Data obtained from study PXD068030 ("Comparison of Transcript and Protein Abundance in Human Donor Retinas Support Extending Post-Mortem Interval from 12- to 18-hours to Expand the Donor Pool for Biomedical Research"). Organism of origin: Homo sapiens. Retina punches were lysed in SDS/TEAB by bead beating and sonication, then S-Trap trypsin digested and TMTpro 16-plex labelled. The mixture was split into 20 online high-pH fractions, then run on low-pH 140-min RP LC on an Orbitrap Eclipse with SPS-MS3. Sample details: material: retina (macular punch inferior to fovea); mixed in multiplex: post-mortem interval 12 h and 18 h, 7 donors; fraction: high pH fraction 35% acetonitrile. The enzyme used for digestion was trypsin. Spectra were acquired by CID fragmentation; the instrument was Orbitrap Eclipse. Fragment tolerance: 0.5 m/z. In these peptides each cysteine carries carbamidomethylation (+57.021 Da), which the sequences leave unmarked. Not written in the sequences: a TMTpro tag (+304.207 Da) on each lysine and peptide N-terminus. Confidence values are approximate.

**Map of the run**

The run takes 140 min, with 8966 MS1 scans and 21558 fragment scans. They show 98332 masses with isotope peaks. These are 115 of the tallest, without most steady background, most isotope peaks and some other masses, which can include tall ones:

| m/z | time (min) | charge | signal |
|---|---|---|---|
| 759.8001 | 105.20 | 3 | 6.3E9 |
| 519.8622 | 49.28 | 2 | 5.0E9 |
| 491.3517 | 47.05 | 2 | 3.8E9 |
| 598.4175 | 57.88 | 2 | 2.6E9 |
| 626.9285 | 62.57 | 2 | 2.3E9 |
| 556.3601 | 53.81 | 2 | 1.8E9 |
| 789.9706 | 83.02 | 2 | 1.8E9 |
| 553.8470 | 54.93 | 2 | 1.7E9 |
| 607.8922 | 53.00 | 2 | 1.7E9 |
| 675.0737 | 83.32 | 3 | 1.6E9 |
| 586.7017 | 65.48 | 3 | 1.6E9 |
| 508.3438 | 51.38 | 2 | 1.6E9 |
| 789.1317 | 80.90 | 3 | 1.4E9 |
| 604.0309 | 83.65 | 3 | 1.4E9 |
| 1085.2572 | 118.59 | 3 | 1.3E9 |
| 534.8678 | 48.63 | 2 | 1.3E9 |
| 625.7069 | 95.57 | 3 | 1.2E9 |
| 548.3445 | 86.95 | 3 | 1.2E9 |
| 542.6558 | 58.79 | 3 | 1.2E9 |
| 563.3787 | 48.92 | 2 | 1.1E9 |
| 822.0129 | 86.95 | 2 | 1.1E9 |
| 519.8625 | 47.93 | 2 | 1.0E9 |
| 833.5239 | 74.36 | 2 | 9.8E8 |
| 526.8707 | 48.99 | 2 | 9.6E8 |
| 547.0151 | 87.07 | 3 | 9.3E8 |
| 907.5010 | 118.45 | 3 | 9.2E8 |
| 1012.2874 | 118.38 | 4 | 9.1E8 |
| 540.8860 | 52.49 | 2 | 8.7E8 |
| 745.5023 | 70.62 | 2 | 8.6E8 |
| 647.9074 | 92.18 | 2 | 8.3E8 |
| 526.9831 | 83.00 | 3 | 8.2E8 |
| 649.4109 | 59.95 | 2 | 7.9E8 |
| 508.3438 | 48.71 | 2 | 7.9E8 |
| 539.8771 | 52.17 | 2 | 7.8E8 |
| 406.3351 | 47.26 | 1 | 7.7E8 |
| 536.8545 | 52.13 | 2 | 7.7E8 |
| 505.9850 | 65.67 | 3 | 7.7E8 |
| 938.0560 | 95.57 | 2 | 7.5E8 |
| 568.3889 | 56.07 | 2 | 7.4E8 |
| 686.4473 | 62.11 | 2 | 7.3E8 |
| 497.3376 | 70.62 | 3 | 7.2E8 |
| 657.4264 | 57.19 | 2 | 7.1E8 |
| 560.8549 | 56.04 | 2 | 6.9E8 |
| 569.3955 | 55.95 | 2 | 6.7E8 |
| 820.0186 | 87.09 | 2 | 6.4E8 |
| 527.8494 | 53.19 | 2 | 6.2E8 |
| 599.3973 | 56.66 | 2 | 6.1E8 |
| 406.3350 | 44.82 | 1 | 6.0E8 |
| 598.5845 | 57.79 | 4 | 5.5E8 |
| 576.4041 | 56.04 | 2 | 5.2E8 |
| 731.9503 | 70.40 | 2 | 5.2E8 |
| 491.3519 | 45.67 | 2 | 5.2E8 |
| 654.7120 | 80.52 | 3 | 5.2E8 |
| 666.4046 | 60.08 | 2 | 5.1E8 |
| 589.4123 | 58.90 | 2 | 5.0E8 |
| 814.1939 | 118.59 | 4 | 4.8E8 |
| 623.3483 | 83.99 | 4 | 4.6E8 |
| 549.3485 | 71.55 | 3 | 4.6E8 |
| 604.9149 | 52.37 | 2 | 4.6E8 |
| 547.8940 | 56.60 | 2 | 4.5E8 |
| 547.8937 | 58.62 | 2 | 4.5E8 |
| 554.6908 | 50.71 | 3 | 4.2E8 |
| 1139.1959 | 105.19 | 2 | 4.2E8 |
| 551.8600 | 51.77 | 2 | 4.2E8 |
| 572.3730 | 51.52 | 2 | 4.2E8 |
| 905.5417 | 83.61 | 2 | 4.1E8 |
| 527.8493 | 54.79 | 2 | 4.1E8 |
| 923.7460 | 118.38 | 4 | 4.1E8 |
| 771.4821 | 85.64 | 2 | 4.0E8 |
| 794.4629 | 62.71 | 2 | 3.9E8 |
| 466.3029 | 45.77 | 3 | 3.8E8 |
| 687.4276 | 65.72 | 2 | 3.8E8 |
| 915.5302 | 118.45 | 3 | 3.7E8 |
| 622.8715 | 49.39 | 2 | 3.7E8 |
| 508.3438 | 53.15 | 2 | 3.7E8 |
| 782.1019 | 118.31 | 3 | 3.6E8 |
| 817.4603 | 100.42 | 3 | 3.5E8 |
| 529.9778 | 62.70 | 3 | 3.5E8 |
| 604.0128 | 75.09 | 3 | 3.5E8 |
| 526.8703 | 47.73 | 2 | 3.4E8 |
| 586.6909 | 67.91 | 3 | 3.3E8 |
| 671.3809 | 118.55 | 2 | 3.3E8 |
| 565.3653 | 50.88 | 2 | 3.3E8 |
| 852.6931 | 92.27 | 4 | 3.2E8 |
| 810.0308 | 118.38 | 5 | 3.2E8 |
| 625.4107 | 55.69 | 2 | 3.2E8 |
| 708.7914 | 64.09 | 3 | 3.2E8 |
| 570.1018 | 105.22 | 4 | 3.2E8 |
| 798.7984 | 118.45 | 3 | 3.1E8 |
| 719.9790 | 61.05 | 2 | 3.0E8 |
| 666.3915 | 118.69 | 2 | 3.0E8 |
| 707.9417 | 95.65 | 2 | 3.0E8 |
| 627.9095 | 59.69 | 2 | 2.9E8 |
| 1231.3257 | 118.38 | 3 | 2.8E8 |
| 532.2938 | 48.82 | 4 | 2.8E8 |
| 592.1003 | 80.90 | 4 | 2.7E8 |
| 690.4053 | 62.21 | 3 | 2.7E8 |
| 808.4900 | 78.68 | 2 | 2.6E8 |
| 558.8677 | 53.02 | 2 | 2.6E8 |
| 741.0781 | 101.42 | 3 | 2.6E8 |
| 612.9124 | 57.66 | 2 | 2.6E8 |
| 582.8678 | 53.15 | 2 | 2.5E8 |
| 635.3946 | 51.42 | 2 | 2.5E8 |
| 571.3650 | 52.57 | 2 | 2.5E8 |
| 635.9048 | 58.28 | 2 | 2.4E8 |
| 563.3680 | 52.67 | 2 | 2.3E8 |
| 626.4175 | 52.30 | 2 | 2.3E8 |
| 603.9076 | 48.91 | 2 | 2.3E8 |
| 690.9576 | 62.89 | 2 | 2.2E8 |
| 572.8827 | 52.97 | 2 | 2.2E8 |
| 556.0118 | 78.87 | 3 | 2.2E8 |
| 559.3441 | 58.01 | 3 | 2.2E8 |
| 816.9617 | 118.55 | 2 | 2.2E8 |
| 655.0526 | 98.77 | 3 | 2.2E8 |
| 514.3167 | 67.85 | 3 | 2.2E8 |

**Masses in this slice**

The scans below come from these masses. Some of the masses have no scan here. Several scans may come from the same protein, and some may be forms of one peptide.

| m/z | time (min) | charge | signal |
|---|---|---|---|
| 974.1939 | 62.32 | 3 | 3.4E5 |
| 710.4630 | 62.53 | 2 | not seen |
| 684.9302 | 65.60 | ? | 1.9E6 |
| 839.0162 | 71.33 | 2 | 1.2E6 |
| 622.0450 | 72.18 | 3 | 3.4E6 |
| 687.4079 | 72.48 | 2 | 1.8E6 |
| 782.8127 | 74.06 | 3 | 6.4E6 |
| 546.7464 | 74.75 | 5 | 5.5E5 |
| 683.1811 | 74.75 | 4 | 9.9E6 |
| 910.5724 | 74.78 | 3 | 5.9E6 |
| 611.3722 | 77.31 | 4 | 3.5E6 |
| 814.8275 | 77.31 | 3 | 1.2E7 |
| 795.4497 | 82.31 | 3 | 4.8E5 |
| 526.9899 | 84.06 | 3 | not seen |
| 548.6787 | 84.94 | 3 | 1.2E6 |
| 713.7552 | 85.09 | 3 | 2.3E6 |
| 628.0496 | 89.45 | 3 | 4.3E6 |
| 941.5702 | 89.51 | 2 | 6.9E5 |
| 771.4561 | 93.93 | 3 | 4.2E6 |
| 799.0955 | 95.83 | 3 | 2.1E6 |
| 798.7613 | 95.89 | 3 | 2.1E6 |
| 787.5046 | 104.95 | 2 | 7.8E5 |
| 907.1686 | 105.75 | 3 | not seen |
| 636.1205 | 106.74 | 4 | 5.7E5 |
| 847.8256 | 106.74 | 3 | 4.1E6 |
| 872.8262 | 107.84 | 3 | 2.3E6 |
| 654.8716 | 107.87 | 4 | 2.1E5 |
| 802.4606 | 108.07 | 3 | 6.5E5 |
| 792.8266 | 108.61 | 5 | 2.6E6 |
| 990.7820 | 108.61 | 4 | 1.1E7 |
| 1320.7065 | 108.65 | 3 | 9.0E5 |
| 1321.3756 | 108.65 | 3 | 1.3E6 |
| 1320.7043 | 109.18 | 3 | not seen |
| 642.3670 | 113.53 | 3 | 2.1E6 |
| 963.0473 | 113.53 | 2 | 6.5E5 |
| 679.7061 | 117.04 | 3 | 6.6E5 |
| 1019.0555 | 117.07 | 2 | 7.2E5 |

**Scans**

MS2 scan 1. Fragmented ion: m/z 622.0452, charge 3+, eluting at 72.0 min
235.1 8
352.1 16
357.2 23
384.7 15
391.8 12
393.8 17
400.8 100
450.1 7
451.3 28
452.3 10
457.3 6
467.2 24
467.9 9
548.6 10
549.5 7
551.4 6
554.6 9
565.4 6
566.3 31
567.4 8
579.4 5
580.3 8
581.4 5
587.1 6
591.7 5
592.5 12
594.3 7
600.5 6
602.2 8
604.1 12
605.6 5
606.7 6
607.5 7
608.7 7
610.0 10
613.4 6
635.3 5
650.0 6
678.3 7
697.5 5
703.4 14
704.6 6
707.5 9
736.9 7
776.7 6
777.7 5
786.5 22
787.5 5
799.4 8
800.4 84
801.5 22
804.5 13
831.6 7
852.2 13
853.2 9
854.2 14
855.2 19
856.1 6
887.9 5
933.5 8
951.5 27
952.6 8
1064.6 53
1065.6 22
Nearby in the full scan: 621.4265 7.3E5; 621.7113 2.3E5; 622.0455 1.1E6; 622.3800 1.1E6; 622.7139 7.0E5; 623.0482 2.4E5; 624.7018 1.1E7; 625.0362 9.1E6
Fragment ions: [(352.1, "y3 2+ or b4 2+"), (393.8, "b5-H2O 2+"), (400.8, "y4 2+"), (451.3, "y1"), (452.3, "y1 M+1"), (457.3, "y5 2+"), (566.3, "y2"), (567.4, "y2 M+1"), (650.0, "b9 2+"), (703.4, "y3 or b4"), (707.5, "b10 2+"), (786.5, "b5-H2O"), (787.5, "b5-H2O M+1"), (800.4, "y4"), (801.5, "y4 M+1"), (804.5, "b5"), (933.5, "b6-H2O"), (951.5, "b6"), (952.6, "b6 M+1"), (1064.6, "b7"), (1065.6, "b7 M+1")]
Assignment: IALTTFIPHDK
ID confidence: very strong, 99%
From: Glycogen debranching enzyme (AGL, P35573)

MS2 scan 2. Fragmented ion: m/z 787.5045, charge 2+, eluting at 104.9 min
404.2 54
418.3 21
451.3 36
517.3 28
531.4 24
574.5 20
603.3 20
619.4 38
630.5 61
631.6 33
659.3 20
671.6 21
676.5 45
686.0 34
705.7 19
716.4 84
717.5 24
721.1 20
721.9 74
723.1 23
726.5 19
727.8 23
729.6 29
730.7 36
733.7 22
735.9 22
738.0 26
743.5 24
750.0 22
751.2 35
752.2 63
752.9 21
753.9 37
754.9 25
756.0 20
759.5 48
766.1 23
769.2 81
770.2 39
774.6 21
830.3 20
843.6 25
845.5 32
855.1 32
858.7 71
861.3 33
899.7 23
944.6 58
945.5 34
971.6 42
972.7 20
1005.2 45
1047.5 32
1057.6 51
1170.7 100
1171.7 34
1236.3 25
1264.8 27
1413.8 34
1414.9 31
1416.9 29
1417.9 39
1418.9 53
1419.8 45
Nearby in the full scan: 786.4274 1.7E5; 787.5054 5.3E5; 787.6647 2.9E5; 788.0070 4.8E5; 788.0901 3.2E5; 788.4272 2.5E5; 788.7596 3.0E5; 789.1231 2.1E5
Fragment ions: [(404.2, "b1"), (418.3, "y3-NH3"), (517.3, "b2"), (603.3, "y5"), (630.5, "b3"), (631.6, "b3 M+1"), (716.4, "y6"), (717.5, "y6 M+1"), (729.6, "b4"), (845.5, "y7"), (858.7, "b5"), (944.6, "y8"), (945.5, "y8 M+1"), (971.6, "b6"), (972.7, "b6 M+1"), (1057.6, "y9"), (1170.7, "y10"), (1171.7, "y10 M+1")]
Assignment: VLLVELPAFLR
ID confidence: very strong, 99%
From: Tumor necrosis factor alpha-induced protein 2 (TNFAIP2, Q03169)

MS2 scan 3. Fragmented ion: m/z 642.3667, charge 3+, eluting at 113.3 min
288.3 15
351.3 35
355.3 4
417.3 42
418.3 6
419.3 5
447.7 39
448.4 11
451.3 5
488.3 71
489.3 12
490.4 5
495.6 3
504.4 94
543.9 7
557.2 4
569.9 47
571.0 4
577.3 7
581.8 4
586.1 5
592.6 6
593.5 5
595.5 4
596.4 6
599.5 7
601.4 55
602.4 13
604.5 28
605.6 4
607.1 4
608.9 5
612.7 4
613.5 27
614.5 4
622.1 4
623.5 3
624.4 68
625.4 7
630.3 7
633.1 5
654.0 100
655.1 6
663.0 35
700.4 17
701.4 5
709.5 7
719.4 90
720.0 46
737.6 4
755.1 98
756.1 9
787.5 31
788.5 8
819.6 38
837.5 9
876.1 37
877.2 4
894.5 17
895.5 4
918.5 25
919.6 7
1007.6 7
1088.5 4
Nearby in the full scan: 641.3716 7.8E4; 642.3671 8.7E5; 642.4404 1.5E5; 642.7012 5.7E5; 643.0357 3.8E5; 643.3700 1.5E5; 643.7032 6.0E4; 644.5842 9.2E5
Fragment ions: [(288.3, "y2"), (417.3, "y3"), (418.3, "y3 M+1"), (488.3, "y4"), (489.3, "y4 M+1"), (504.4, "b7 2+"), (569.9, "b8 2+"), (596.4, "b3"), (601.4, "y5"), (602.4, "y5 M+1"), (604.5, "b9-H2O 2+"), (608.9, "y11 2+"), (613.5, "b9 2+"), (654.0, "b10-H2O 2+"), (663.0, "b10 2+"), (700.4, "y6"), (701.4, "y6 M+1"), (709.5, "b4"), (719.4, "b11 2+"), (755.1, "b12 2+"), (787.5, "y7"), (788.5, "y7 M+1"), (819.6, "b13 2+"), (837.5, "b5"), (876.1, "b14 2+"), (894.5, "b6"), (895.5, "b6 M+1"), (918.5, "y8"), (919.6, "y8 M+1"), (1007.6, "b7"), (1088.5, "y10")]
Assignment: YAGLQGLMSVLAEIR
ID confidence: very strong, 99%
From: Glycogen debranching enzyme (AGL, P35573)

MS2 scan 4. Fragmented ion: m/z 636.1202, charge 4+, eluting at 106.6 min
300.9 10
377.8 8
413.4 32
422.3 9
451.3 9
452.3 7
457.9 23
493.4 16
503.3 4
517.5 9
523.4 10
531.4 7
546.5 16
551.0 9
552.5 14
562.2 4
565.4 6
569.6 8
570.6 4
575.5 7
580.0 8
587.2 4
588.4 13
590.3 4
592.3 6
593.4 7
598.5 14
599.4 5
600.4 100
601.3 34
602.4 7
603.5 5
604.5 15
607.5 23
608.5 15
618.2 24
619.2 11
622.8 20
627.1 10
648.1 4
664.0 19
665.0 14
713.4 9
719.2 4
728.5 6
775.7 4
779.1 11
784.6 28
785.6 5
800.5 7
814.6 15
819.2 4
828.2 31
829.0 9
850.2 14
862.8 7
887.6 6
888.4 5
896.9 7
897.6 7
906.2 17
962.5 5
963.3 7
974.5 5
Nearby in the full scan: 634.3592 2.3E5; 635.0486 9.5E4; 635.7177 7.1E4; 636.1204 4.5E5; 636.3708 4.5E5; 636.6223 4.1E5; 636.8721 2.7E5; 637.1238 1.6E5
Fragment ions: [(300.9, "y5 2+"), (531.4, "b2"), (588.4, "b3"), (600.4, "y5"), (601.3, "y5 M+1"), (664.0, "b11 2+"), (713.4, "y6"), (779.1, "y14 2+"), (784.6, "b13 2+"), (800.5, "y7"), (814.6, "y15 2+"), (828.2, "b14 2+"), (850.2, "y16 2+"), (887.6, "y8"), (906.2, "b16-H2O 2+"), (974.5, "y9")]
Assignment: LLGPSAAADILQLSSSLPLQSR
ID confidence: very strong, 99%
From: E3 ubiquitin-protein ligase HUWE1 (HUWE1, Q7Z6Z7)

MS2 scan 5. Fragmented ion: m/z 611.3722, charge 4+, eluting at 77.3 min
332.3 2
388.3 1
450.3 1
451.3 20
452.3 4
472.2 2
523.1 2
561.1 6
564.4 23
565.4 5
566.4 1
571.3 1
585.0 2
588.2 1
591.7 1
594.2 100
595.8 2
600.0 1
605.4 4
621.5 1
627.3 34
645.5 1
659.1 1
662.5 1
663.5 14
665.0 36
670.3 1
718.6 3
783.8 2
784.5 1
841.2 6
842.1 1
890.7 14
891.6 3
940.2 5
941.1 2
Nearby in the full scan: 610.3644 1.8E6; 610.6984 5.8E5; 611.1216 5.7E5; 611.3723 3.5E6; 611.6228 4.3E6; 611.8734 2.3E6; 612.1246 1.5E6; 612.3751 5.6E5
Fragment ions: [(451.3, "y1"), (452.3, "y1 M+1"), (564.4, "y2"), (565.4, "y2 M+1"), (594.2, "y10 3+ or b10 3+"), (605.4, "b5 2+"), (663.5, "y3"), (718.6, "b7 2+"), (783.8, "b8 2+"), (841.2, "b9 2+"), (890.7, "b10 2+"), (940.2, "b11 2+")]
Assignment: ILMDKPEMNVVLK
ID confidence: very strong, 99%
From: Puromycin-sensitive aminopeptidase (NPEPPS, P55786)

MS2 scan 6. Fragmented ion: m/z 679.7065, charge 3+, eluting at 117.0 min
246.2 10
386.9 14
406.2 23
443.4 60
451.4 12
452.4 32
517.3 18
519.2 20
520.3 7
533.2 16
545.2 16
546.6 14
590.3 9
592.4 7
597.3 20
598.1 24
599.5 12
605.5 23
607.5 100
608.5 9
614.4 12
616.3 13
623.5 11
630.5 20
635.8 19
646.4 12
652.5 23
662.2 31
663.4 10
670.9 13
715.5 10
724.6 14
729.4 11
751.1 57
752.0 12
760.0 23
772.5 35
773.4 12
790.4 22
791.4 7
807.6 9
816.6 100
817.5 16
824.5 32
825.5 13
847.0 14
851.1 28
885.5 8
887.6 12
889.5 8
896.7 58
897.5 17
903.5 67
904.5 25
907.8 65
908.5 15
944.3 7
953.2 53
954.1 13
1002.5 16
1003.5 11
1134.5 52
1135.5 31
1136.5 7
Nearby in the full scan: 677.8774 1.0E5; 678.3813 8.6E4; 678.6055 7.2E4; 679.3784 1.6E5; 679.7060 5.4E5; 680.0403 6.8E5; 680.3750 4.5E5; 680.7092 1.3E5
Fragment ions: [(246.2, "y2"), (406.2, "y3"), (452.4, "b6 2+"), (519.2, "y4"), (520.3, "y4 M+1"), (533.2, "b2"), (590.3, "y5"), (607.5, "b9 2+"), (646.4, "b3"), (715.5, "b11-H2O 2+"), (724.6, "b11 2+"), (751.1, "b12-H2O 2+"), (760.0, "b12 2+"), (772.5, "b5-H2O"), (773.4, "b5-H2O M+1"), (790.4, "b5"), (791.4, "b5 M+1"), (807.6, "b13-H2O 2+"), (816.6, "b13 2+"), (824.5, "y7"), (825.5, "y7 M+1"), (885.5, "b6-H2O"), (887.6, "b14-H2O 2+"), (896.7, "b14 2+"), (903.5, "b6"), (904.5, "b6 M+1"), (953.2, "b15 2+"), (1134.5, "y10"), (1135.5, "y10 M+1")]
Assignment: EVLGSLPNVFSALCLN
ID confidence: very strong, 99%
From: E3 ubiquitin-protein ligase HUWE1 (HUWE1, Q7Z6Z7)

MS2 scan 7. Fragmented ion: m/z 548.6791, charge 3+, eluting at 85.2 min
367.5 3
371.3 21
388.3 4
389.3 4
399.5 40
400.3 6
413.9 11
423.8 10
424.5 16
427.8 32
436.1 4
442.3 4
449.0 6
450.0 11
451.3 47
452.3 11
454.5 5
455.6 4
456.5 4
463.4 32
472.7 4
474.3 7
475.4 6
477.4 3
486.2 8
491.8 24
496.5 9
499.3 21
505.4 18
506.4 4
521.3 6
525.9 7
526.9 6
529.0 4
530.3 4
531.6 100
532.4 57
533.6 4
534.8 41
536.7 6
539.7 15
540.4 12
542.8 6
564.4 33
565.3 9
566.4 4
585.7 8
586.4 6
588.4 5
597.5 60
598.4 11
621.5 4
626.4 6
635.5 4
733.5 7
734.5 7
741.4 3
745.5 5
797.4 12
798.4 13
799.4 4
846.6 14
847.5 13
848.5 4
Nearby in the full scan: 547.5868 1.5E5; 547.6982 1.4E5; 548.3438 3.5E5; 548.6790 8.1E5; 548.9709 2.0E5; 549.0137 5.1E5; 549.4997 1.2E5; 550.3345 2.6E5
Fragment ions: [(451.3, "y1"), (452.3, "y1 M+1"), (496.5, "b6-H2O 2+"), (505.4, "b6 2+ or a2"), (564.4, "y2"), (565.3, "y2 M+1"), (597.5, "b8 2+"), (635.5, "y3"), (745.5, "b4")]
Assignment: LDLVYTALK
ID confidence: moderate, 70%
Could also be: LDLVTYALK [very weak, 5%]
From: Rho family-interacting cell polarization regulator 1 (RIPOR1, Q6ZS17), if the peptide is right

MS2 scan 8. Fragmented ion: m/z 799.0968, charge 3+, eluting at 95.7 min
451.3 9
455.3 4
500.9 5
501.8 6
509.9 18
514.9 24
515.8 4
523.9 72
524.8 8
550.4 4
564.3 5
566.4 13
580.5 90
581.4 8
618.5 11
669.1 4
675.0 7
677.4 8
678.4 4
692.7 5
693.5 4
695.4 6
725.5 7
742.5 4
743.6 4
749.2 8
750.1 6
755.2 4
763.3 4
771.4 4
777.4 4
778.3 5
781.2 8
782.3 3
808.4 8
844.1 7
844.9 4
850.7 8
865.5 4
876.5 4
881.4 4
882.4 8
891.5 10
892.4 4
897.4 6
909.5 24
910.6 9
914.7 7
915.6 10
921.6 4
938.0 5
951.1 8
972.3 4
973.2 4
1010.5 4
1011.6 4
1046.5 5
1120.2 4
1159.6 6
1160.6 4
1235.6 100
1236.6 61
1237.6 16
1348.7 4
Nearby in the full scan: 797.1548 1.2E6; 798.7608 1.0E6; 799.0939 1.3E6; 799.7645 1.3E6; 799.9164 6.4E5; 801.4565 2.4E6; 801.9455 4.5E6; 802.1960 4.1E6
Fragment ions: [(451.3, "y3"), (514.9, "b6-H2O 2+"), (523.9, "b6 2+"), (580.5, "b7 2+"), (618.5, "y11 2+"), (675.0, "y12 2+"), (695.4, "y5"), (743.6, "y13 2+"), (749.2, "b11 2+"), (808.4, "b4"), (850.7, "b13 2+ or y15-H2O 2+"), (891.5, "b5-H2O"), (892.4, "b5-H2O M+1"), (897.4, "y7"), (909.5, "b5"), (910.6, "b5 M+1"), (1010.5, "y8"), (1046.5, "b6"), (1159.6, "b7"), (1160.6, "b7 M+1"), (1235.6, "y11"), (1236.6, "y11 M+1"), (1348.7, "y12")]
Assignment: MQIMTHLPGAISDMIYIR with an M+1 precursor
ID confidence: very strong, 99%
From: D-beta-hydroxybutyrate dehydrogenase, mitochondrial (BDH1, Q02338)

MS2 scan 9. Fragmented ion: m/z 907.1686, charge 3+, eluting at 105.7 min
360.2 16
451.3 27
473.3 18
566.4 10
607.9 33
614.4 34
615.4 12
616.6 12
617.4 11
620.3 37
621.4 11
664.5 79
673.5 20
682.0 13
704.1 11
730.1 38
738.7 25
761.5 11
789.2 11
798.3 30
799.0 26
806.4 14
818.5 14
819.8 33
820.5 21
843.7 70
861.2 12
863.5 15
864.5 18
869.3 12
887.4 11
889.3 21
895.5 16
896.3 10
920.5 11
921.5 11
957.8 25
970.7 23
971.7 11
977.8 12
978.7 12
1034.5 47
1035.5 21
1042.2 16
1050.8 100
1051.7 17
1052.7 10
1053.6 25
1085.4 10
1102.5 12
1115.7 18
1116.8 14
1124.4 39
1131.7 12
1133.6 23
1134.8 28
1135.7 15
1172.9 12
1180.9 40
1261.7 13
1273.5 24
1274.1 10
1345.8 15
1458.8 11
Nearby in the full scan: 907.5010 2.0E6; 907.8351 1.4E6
Fragment ions: [(360.2, "y3"), (473.3, "y4"), (620.3, "y5"), (621.4, "y5 M+1"), (664.5, "b10-H2O 2+"), (673.5, "b10 2+"), (730.1, "b11 2+"), (806.4, "y6"), (843.7, "b13 2+"), (920.5, "y7"), (957.8, "b15 2+"), (1034.5, "y8"), (1035.5, "y8 M+1"), (1050.8, "b16 2+"), (1124.4, "b17 2+"), (1131.7, "b8"), (1133.6, "y9"), (1180.9, "b18 2+"), (1261.7, "y10"), (1273.5, "b20 2+"), (1345.8, "b10"), (1458.8, "b11")]
Assignment: QLAQDTGLTILQVNNWFINAR
ID confidence: very strong, 99%
From: Putative homeobox protein Meis3-like 1 (MEIS3P1, A6NDR6) (or a close relative)

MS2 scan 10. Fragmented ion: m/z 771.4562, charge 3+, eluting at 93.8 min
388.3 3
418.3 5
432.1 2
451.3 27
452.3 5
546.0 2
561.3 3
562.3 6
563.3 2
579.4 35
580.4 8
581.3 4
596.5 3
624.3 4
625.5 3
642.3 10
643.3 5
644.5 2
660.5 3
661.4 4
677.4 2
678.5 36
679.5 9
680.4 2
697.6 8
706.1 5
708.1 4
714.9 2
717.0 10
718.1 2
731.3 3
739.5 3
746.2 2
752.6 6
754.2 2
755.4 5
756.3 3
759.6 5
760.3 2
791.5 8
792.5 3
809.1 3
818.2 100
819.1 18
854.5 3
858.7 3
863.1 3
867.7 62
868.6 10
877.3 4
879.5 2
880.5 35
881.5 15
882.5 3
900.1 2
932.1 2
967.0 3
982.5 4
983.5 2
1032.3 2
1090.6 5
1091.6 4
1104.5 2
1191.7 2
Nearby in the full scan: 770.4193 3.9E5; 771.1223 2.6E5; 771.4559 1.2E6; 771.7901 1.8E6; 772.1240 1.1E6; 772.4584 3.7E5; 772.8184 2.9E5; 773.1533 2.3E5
Fragment ions: [(418.3, "b1"), (451.3, "y1"), (452.3, "y1 M+1"), (562.3, "y2-NH3"), (563.3, "y2-NH3 M+1"), (579.4, "y2"), (580.4, "y2 M+1"), (596.5, "b7 2+"), (660.5, "y3-H2O"), (661.4, "y3-NH3"), (678.5, "y3"), (679.5, "y3 M+1"), (717.0, "y10 2+"), (739.5, "a3"), (791.5, "y4"), (792.5, "y4 M+1"), (818.2, "b11 2+"), (867.7, "b12 2+"), (880.5, "b4"), (881.5, "b4 M+1"), (1090.6, "b6"), (1091.6, "b6 M+1"), (1191.7, "b7")]
Assignment: IYWLPLTDSQIVQK
ID confidence: very strong, 99%
From: Apoptotic chromatin condensation inducer in the nucleus (ACIN1, Q9UKV3)

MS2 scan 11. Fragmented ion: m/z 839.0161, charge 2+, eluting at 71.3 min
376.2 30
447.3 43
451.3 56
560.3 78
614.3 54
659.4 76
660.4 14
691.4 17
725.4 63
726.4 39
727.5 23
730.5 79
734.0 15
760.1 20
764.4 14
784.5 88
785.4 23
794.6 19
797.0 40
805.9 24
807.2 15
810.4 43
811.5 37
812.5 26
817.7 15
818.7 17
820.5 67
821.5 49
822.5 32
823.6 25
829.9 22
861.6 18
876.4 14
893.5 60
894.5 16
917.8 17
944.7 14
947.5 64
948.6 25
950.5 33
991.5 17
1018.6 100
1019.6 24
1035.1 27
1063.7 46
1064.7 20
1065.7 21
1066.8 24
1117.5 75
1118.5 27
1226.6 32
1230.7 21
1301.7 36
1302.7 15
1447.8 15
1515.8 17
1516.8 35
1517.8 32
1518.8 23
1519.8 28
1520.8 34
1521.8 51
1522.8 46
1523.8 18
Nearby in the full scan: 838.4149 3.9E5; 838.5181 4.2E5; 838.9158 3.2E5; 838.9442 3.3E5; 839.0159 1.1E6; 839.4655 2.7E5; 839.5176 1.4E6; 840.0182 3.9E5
Fragment ions: [(376.2, "b1"), (447.3, "a2"), (451.3, "y1"), (614.3, "y2"), (659.4, "b4"), (660.4, "b4 M+1"), (730.5, "b5"), (784.5, "y4"), (785.4, "y4 M+1"), (829.9, "p-H2O 2+"), (893.5, "b6"), (894.5, "b6 M+1"), (947.5, "y5"), (948.6, "y5 M+1"), (950.5, "b7"), (1018.6, "y6"), (1019.6, "y6 M+1"), (1063.7, "b8"), (1064.7, "b8 M+1"), (1226.6, "b9"), (1301.7, "y9"), (1302.7, "y9 M+1")]
Assignment: AVALAYGIYK
ID confidence: very strong, 98%
From: Heat shock 70 kDa protein 4L (HSPA4L, O95757) (or a close relative)

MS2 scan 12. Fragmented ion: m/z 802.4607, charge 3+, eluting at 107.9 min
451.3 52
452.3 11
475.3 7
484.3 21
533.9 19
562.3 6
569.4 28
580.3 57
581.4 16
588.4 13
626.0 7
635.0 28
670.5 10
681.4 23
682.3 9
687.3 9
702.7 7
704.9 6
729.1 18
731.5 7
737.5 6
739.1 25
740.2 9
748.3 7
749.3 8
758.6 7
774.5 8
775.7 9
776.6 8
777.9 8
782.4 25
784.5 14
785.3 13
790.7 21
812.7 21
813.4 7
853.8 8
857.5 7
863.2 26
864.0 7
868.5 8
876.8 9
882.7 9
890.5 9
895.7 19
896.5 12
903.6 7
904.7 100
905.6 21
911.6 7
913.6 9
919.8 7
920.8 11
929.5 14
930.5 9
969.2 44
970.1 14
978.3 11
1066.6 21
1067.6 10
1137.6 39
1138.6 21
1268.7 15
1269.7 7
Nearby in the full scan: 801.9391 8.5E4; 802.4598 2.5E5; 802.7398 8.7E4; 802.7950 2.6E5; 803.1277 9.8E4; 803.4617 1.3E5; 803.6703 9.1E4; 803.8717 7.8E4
Fragment ions: [(451.3, "y1"), (562.3, "y2-H2O"), (569.4, "b8 2+"), (580.3, "y2"), (581.4, "y2 M+1"), (635.0, "y8 2+"), (670.5, "y9 2+"), (681.4, "y3"), (682.3, "y3 M+1"), (737.5, "b4"), (739.1, "b11 2+"), (782.4, "y4"), (812.7, "b12 2+"), (863.2, "b13 2+"), (868.5, "b5"), (904.7, "b14-H2O 2+"), (913.6, "b14 2+"), (929.5, "y5"), (930.5, "y5 M+1"), (969.2, "b15-H2O 2+"), (978.3, "b15 2+"), (1066.6, "b7"), (1067.6, "b7 M+1"), (1137.6, "b8"), (1138.6, "b8 M+1"), (1268.7, "y8"), (1269.7, "y8 M+1")]
Assignment: FTIAMVVAPELFTTEK
ID confidence: very strong, 99%
From: Glycogen debranching enzyme (AGL, P35573)

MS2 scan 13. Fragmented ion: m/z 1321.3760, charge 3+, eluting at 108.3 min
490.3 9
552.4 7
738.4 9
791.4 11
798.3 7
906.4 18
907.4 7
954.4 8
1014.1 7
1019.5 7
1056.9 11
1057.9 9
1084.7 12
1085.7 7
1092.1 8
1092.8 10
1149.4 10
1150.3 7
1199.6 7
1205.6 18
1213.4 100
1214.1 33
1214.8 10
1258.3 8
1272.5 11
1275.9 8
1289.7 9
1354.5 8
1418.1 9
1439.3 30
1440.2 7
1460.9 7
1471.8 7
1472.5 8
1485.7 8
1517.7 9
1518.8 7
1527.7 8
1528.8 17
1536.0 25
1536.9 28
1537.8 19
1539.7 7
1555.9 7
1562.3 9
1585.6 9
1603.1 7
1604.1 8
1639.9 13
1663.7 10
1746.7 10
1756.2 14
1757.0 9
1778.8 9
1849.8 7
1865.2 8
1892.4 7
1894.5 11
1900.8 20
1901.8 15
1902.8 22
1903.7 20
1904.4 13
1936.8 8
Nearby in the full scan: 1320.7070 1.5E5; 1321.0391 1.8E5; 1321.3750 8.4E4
Fragment ions: [(490.3, "b2"), (552.4, "y2"), (738.4, "y3"), (791.4, "b5"), (906.4, "b6"), (907.4, "b6 M+1"), (1019.5, "b7"), (1056.9, "y14 2+"), (1084.7, "y6"), (1085.7, "y6 M+1"), (1092.1, "y15 2+"), (1205.6, "b8"), (1213.4, "b17 2+"), (1354.5, "b20 2+"), (1439.3, "b22 2+"), (1471.8, "y21 2+"), (1517.7, "b11-NH3"), (1518.8, "b11-NH3 M+1"), (1528.8, "y22 2+"), (1536.0, "y11"), (1536.9, "y11 M+1"), (1663.7, "b12"), (1756.2, "b27 2+"), (1778.8, "b13"), (1849.8, "b14"), (1936.8, "b15")]
Assignment: NAATEDLWESLEN(deam)ASGKPIAAVMNTWTK with an M+1 precursor
ID confidence: strong, 85%
From: Puromycin-sensitive aminopeptidase (NPEPPS, P55786)

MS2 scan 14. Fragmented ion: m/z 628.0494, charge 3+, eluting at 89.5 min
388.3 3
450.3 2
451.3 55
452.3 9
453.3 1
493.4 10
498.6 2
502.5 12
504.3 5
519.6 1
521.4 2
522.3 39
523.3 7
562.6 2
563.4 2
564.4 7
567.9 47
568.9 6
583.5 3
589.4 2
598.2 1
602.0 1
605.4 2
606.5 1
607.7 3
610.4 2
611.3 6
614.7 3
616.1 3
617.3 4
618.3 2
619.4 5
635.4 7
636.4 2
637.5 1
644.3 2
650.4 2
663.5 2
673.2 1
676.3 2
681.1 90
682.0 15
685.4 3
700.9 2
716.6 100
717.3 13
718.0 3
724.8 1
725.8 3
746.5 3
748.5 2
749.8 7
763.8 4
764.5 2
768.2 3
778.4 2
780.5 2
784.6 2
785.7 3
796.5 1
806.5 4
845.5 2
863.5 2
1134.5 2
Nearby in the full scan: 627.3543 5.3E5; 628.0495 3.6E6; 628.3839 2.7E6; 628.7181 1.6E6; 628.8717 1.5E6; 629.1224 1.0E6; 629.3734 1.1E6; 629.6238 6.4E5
Fragment ions: [(451.3, "y1"), (452.3, "y1 M+1"), (493.4, "b7-H2O 2+"), (502.5, "b7 2+"), (504.3, "y2-H2O"), (522.3, "y2"), (523.3, "y2 M+1"), (567.9, "b8 2+"), (635.4, "y3"), (636.4, "y3 M+1"), (681.1, "b10 2+"), (716.6, "b11 2+"), (746.5, "b4"), (845.5, "b5"), (1134.5, "b8")]
Assignment: AIEQVTGMLLAK
ID confidence: very strong, 99%
From: Heat shock 70 kDa protein 4L (HSPA4L, O95757)

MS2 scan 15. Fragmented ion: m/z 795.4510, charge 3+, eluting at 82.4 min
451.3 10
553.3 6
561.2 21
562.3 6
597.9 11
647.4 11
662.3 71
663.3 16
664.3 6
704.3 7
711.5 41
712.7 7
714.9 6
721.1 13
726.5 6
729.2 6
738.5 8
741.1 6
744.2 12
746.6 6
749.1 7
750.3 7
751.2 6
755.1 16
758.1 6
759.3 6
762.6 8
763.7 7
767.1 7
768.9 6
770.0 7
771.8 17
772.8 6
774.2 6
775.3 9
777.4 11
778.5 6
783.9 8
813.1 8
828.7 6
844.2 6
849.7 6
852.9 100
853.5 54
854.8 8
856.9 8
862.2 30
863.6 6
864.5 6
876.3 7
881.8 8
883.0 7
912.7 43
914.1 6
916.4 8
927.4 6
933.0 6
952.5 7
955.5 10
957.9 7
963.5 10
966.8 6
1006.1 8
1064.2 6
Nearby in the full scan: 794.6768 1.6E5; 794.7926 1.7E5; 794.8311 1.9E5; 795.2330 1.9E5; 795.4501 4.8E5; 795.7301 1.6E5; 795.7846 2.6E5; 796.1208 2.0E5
Fragment ions: [(561.2, "y5"), (562.3, "y5 M+1"), (597.9, "b9 2+"), (662.3, "y6"), (663.3, "y6 M+1"), (711.5, "b11 2+"), (755.1, "b12 2+"), (775.3, "y7"), (852.9, "b14-H2O 2+"), (862.2, "b14 2+"), (912.7, "b15 2+"), (963.5, "y9")]
Assignment: ILATYLSGAQVSTITPTSTR
ID confidence: strong, 90%
From: Prolow-density lipoprotein receptor-related protein 1 (LRP1, Q07954)

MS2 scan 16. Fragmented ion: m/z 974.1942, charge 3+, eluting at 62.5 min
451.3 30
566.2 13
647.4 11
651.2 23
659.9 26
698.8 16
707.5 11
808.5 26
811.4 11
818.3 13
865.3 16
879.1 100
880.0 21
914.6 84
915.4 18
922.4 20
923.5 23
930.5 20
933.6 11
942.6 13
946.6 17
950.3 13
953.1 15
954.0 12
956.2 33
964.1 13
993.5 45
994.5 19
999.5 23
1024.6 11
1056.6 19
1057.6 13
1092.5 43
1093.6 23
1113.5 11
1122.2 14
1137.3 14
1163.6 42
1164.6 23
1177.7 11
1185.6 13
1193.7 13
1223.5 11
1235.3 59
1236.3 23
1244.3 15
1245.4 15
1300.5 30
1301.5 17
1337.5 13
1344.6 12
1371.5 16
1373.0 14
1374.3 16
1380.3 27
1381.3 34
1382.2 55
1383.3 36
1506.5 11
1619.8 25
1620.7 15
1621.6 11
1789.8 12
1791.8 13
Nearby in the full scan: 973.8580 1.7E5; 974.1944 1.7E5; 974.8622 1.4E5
Fragment ions: none made
Assignment: no confident match

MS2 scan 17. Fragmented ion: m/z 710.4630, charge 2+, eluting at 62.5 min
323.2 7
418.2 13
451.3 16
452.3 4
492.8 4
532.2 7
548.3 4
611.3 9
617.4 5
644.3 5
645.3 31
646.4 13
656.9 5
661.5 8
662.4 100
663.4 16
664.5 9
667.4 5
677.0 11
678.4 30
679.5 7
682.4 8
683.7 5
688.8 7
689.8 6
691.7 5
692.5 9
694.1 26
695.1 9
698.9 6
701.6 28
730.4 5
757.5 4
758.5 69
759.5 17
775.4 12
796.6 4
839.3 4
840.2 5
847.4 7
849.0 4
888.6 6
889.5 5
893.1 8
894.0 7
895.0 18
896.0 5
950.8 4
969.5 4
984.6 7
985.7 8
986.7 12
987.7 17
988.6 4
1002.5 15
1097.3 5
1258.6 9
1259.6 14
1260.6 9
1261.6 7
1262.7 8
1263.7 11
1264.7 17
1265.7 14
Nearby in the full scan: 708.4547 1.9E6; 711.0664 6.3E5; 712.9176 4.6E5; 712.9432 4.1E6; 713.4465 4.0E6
Fragment ions: [(451.3, "y1"), (452.3, "y1 M+1"), (532.2, "b2"), (548.3, "y2-NH3"), (617.4, "a3"), (644.3, "y3-H2O"), (645.3, "b3"), (646.4, "b3 M+1"), (662.4, "y3"), (663.4, "y3 M+1"), (701.6, "p-H2O 2+"), (757.5, "y4-H2O"), (758.5, "b4"), (759.5, "b4 M+1"), (775.4, "y4"), (888.6, "y5"), (969.5, "b6"), (984.6, "y6-NH3")]
Assignment: NLLLPNK
ID confidence: moderate, 80%
Could also be: LNLLPNK [very weak, 10%]
From: BCL-6 corepressor-like protein 1 (BCORL1, Q5H9F3), if the peptide is right

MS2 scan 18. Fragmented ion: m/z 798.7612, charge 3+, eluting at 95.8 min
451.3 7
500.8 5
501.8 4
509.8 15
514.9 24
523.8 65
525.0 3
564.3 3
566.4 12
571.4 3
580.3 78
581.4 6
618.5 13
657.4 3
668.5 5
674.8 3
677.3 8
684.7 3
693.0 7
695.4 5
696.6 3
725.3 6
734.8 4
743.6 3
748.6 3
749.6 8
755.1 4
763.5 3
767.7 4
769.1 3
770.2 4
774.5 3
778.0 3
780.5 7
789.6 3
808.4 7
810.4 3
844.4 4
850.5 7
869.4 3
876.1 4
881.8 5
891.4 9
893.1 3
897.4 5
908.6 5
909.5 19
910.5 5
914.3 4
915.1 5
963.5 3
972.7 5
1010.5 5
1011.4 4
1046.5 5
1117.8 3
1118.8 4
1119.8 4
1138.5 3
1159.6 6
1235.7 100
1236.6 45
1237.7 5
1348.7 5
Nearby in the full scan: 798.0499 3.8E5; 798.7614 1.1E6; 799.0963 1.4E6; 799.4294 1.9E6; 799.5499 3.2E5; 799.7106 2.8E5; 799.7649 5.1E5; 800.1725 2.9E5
Fragment ions: [(451.3, "y3"), (514.9, "b6-H2O 2+"), (523.8, "b6 2+"), (580.3, "b7 2+"), (618.5, "y11 2+"), (657.4, "b9 2+"), (693.0, "b10 2+"), (695.4, "y5"), (808.4, "b4"), (810.4, "y6"), (891.4, "b5-H2O"), (897.4, "y7"), (909.5, "b5"), (910.5, "b5 M+1"), (972.7, "b15 2+"), (1010.5, "y8"), (1046.5, "b6"), (1138.5, "y10"), (1159.6, "b7"), (1235.7, "y11"), (1236.6, "y11 M+1"), (1348.7, "y12")]
Assignment: MQIMTHLPGAISDMIYIR
ID confidence: very strong, 99%
From: D-beta-hydroxybutyrate dehydrogenase, mitochondrial (BDH1, Q02338)

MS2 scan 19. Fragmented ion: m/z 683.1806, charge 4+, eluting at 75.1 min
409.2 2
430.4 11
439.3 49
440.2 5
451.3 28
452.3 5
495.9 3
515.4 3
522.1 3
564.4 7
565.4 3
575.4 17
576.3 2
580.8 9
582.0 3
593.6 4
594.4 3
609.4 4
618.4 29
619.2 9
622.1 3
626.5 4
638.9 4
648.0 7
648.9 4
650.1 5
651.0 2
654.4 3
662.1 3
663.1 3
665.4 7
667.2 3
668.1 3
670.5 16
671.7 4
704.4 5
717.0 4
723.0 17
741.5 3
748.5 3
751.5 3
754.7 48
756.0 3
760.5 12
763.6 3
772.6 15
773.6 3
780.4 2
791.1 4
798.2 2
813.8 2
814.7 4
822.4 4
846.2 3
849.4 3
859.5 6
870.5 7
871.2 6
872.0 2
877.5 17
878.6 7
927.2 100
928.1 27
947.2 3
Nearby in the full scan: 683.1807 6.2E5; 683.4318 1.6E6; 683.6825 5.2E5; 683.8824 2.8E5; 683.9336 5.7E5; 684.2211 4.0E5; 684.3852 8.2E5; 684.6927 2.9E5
Fragment ions: [(439.3, "y5 2+"), (451.3, "y1"), (452.3, "y1 M+1"), (564.4, "y2"), (565.4, "y2 M+1"), (575.4, "b5 2+"), (665.4, "y3"), (772.6, "b9 2+"), (780.4, "y4"), (877.5, "y5"), (878.6, "y5 M+1"), (927.2, "b12 2+")]
Assignment: TTPLKPSPLPVIPDTIK
ID confidence: very strong, 99%
From: E3 ubiquitin-protein ligase HUWE1 (HUWE1, Q7Z6Z7)

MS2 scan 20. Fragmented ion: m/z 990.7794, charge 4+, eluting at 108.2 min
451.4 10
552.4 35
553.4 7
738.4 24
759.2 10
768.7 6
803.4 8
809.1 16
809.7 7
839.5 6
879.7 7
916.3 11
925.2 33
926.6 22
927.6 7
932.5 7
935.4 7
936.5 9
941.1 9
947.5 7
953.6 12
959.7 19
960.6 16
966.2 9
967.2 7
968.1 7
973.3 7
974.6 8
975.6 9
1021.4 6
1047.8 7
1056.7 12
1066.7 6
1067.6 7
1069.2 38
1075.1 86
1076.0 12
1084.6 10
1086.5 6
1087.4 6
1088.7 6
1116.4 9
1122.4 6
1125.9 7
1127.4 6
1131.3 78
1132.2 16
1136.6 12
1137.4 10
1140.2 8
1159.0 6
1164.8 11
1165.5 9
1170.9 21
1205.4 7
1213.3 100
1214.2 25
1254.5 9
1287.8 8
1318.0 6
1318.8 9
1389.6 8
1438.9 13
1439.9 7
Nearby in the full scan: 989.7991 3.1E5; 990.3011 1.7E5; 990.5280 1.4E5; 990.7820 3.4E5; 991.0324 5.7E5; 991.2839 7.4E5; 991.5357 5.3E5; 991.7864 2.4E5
Fragment ions: [(451.4, "y1"), (552.4, "y2"), (553.4, "y2 M+1"), (738.4, "y3"), (768.7, "y11 2+"), (839.5, "y4"), (916.3, "b14-H2O 2+"), (925.2, "b14 2+"), (936.5, "y5-NH3"), (953.6, "y5"), (959.7, "b15-H2O 2+"), (1047.8, "y14-H2O 2+"), (1056.7, "y14 2+"), (1066.7, "y6-H2O"), (1067.6, "y6-NH3"), (1084.6, "y6"), (1140.2, "y16-H2O 2+"), (1213.3, "b17 2+"), (1389.6, "b21 2+"), (1438.9, "y10"), (1439.9, "y10 M+1")]
Assignment: NAATEDLWESLENASGKPIAAVMNTWTK
ID confidence: very strong, 99%
From: Puromycin-sensitive aminopeptidase (NPEPPS, P55786)

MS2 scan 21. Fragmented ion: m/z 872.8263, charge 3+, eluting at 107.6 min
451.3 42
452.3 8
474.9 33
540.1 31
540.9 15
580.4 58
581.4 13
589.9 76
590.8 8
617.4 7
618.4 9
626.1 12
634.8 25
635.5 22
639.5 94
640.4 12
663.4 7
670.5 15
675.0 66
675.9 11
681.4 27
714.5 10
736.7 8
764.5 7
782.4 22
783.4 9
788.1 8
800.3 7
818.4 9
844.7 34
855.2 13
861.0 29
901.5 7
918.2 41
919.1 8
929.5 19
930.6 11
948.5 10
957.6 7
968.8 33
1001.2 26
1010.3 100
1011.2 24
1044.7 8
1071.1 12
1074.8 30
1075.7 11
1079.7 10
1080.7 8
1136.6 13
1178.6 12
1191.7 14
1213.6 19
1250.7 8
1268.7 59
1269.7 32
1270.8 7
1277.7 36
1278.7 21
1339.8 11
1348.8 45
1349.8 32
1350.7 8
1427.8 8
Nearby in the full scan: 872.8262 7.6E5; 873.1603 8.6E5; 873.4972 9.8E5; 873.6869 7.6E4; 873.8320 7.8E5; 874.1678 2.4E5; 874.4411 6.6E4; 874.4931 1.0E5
Compared with scan 12, the neutral mass is about 211.10 Da heavier. The peaks in common include that scan's y1, y2, y3, y4, y5, y8 and y9 2+. Moved by the same mass, divided by the ion's charge: scan 12's b4 to 948.5 (b6 here), b5 to 1079.7 (b7 here), b7 to 1277.7 (b9 here), b8 to 1348.8 (b10 here), b8 2+ to 675.0 (b10 2+ here).
Fragment ions: [(451.3, "y1"), (452.3, "y1 M+1"), (474.9, "b6 2+"), (580.4, "y2"), (581.4, "y2 M+1"), (589.9, "b8 2+"), (639.5, "b9 2+"), (670.5, "y9 2+"), (675.0, "b10 2+"), (681.4, "y3"), (714.5, "b11-H2O 2+"), (782.4, "y4"), (783.4, "y4 M+1"), (788.1, "b12 2+"), (844.7, "b13 2+"), (918.2, "b14 2+"), (929.5, "y5"), (948.5, "b6"), (968.8, "b15 2+"), (1010.3, "b16-H2O 2+"), (1074.8, "b17-H2O 2+"), (1079.7, "b7"), (1080.7, "b7 M+1"), (1178.6, "b8"), (1250.7, "y8-H2O"), (1268.7, "y8"), (1269.7, "y8 M+1"), (1277.7, "b9"), (1278.7, "b9 M+1"), (1339.8, "y9"), (1348.8, "b10"), (1349.8, "b10 M+1"), (1427.8, "b11-H2O")]
Assignment: PNFTIAMVVAPELFTTEK
ID confidence: very strong, 99%
From: Glycogen debranching enzyme (AGL, P35573)

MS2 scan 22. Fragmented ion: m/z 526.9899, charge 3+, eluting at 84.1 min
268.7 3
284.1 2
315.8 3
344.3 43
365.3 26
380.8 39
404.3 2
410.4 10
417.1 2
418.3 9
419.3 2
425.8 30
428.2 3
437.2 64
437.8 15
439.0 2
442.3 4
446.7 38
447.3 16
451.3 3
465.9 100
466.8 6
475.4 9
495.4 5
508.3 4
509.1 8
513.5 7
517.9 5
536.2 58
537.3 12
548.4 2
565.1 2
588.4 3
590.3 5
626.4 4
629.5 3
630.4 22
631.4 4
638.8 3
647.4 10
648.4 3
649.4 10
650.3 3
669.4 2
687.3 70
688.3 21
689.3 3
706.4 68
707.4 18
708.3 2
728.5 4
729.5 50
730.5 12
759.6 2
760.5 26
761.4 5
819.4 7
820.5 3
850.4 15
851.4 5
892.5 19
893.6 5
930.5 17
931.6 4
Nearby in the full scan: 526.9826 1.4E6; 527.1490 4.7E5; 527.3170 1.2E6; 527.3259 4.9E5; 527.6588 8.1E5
Fragment ions: [(380.8, "b4 2+"), (410.4, "y7 2+"), (418.3, "b1"), (419.3, "b1 M+1"), (437.2, "b5 2+"), (465.9, "b6 2+"), (536.2, "y4"), (537.3, "y4 M+1"), (630.4, "b3-NH3"), (631.4, "b3-NH3 M+1"), (647.4, "b3"), (648.4, "b3 M+1"), (649.4, "y5"), (650.3, "y5 M+1"), (706.4, "y6"), (707.4, "y6 M+1"), (760.5, "b4"), (761.4, "b4 M+1"), (819.4, "y7"), (820.5, "y7 M+1"), (930.5, "b6"), (931.6, "b6 M+1")]
Assignment: ITQLLGLPTYR
ID confidence: very strong, 99%
From: Tubulin-specific chaperone D (TBCD, Q9BTW9)

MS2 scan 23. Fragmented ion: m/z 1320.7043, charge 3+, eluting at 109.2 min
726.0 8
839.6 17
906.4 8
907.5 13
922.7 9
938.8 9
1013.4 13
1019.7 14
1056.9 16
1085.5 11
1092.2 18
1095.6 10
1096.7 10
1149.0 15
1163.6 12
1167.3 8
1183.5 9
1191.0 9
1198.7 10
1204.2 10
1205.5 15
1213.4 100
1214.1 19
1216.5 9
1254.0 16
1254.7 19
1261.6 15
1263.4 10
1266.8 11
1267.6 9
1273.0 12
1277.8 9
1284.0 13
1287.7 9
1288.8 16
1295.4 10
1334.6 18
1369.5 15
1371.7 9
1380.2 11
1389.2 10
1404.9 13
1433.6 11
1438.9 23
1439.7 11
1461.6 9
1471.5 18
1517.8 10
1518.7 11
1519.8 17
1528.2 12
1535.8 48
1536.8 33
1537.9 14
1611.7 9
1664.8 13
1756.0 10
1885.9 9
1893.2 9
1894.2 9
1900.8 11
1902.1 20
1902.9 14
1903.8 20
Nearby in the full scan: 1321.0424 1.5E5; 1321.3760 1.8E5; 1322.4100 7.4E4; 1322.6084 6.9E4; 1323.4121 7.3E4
The same neutral mass as scan 20, at another charge. The peaks in common include that scan's b17 2+, b21 2+, y4 and y14 2+.
Fragment ions: [(839.6, "y4"), (906.4, "b6"), (1056.9, "y14 2+"), (1092.2, "y15 2+"), (1183.5, "y7"), (1204.2, "b17-H2O 2+"), (1205.5, "b8"), (1213.4, "b17 2+"), (1214.1, "y17 2+"), (1254.7, "y8"), (1334.6, "b9"), (1380.2, "b21-H2O 2+"), (1389.2, "b21 2+"), (1438.9, "y10 or b22 2+"), (1471.5, "y21 2+"), (1517.8, "b11-NH3 or y11-H2O"), (1528.2, "y22 2+"), (1535.8, "y11"), (1536.8, "y11 M+1")]
Assignment: NAATEDLWESLENASGKPIAAVMNTWTK
ID confidence: very strong, 99%
From: Puromycin-sensitive aminopeptidase (NPEPPS, P55786)

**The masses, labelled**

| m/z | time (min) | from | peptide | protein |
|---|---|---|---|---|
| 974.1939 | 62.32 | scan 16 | unknown | - |
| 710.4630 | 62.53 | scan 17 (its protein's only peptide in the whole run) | NLLLPNK (uncertain) | BCORL1, if the peptide is right (rests on one peptide) |
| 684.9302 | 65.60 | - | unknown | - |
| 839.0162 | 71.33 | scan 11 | AVALAYGIYK | HSPA4L (or a close relative) |
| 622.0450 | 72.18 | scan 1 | IALTTFIPHDK | AGL |
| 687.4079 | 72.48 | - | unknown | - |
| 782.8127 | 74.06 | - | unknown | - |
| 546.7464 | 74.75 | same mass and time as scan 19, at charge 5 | TTPLKPSPLPVIPDTIK | HUWE1 |
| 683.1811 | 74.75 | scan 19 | TTPLKPSPLPVIPDTIK | HUWE1 |
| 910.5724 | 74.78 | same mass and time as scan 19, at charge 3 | TTPLKPSPLPVIPDTIK | HUWE1 |
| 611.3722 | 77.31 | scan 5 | ILMDKPEMNVVLK | NPEPPS |
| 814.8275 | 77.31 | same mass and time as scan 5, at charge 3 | ILMDKPEMNVVLK | NPEPPS |
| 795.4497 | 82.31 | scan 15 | ILATYLSGAQVSTITPTSTR | LRP1 |
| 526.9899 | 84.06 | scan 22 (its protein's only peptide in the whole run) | ITQLLGLPTYR | TBCD (rests on one peptide) |
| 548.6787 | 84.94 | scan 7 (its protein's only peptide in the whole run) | LDLVYTALK (uncertain) | RIPOR1, if the peptide is right (rests on one peptide) |
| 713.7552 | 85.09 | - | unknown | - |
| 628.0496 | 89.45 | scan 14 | AIEQVTGMLLAK | HSPA4L |
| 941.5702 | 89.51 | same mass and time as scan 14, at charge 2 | AIEQVTGMLLAK | HSPA4L |
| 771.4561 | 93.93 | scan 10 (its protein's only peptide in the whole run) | IYWLPLTDSQIVQK | ACIN1 (rests on one peptide) |
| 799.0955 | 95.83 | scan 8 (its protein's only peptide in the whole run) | MQIMTHLPGAISDMIYIR with an M+1 precursor | BDH1 (rests on one peptide) |
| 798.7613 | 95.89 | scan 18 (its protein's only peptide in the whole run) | MQIMTHLPGAISDMIYIR | BDH1 (rests on one peptide) |
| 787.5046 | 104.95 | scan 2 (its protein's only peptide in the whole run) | VLLVELPAFLR | TNFAIP2 (rests on one peptide) |
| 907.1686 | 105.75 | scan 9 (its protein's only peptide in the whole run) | QLAQDTGLTILQVNNWFINAR | MEIS3P1 (or a close relative) (rests on one peptide) |
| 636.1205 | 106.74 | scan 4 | LLGPSAAADILQLSSSLPLQSR | HUWE1 |
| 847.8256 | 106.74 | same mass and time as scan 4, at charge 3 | LLGPSAAADILQLSSSLPLQSR | HUWE1 |
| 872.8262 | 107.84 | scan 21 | PNFTIAMVVAPELFTTEK | AGL |
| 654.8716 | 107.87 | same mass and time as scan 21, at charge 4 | PNFTIAMVVAPELFTTEK | AGL |
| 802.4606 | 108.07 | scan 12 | FTIAMVVAPELFTTEK | AGL |
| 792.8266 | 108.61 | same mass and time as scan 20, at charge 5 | NAATEDLWESLENASGKPIAAVMNTWTK | NPEPPS |
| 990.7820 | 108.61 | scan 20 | NAATEDLWESLENASGKPIAAVMNTWTK | NPEPPS |
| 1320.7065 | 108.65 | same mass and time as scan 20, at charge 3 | NAATEDLWESLENASGKPIAAVMNTWTK | NPEPPS |
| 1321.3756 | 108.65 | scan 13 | NAATEDLWESLEN(deam)ASGKPIAAVMNTWTK with an M+1 precursor | NPEPPS |
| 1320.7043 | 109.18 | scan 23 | NAATEDLWESLENASGKPIAAVMNTWTK | NPEPPS |
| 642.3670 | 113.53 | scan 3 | YAGLQGLMSVLAEIR | AGL |
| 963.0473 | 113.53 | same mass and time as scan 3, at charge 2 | YAGLQGLMSVLAEIR | AGL |
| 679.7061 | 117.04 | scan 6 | EVLGSLPNVFSALCLN | HUWE1 |
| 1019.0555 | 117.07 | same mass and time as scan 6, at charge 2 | EVLGSLPNVFSALCLN | HUWE1 |

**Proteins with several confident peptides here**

- Scans 1, 3, 12 and 21: 4 peptides of Glycogen debranching enzyme (AGL, P35573). These scans cover residues 352-362, 933-947 and 1379-1396 of its 1532 residues.
- Scans 4, 6 and 19: 3 peptides of E3 ubiquitin-protein ligase HUWE1 (HUWE1, Q7Z6Z7). These scans cover residues 599-614, 1927-1943 and 2580-2601 of its 4374 residues.
- Scans 5, 13, 20 and 23: 2 peptides of Puromycin-sensitive aminopeptidase (NPEPPS, P55786). These scans cover residues 472-499 and 559-571 of its 919 residues.
- Scans 11 and 14: 2 peptides of Heat shock 70 kDa protein 4L (HSPA4L, O95757). These scans cover residues 113-124 and 176-185 of its 839 residues. 1 of the peptides could also come from a close relative.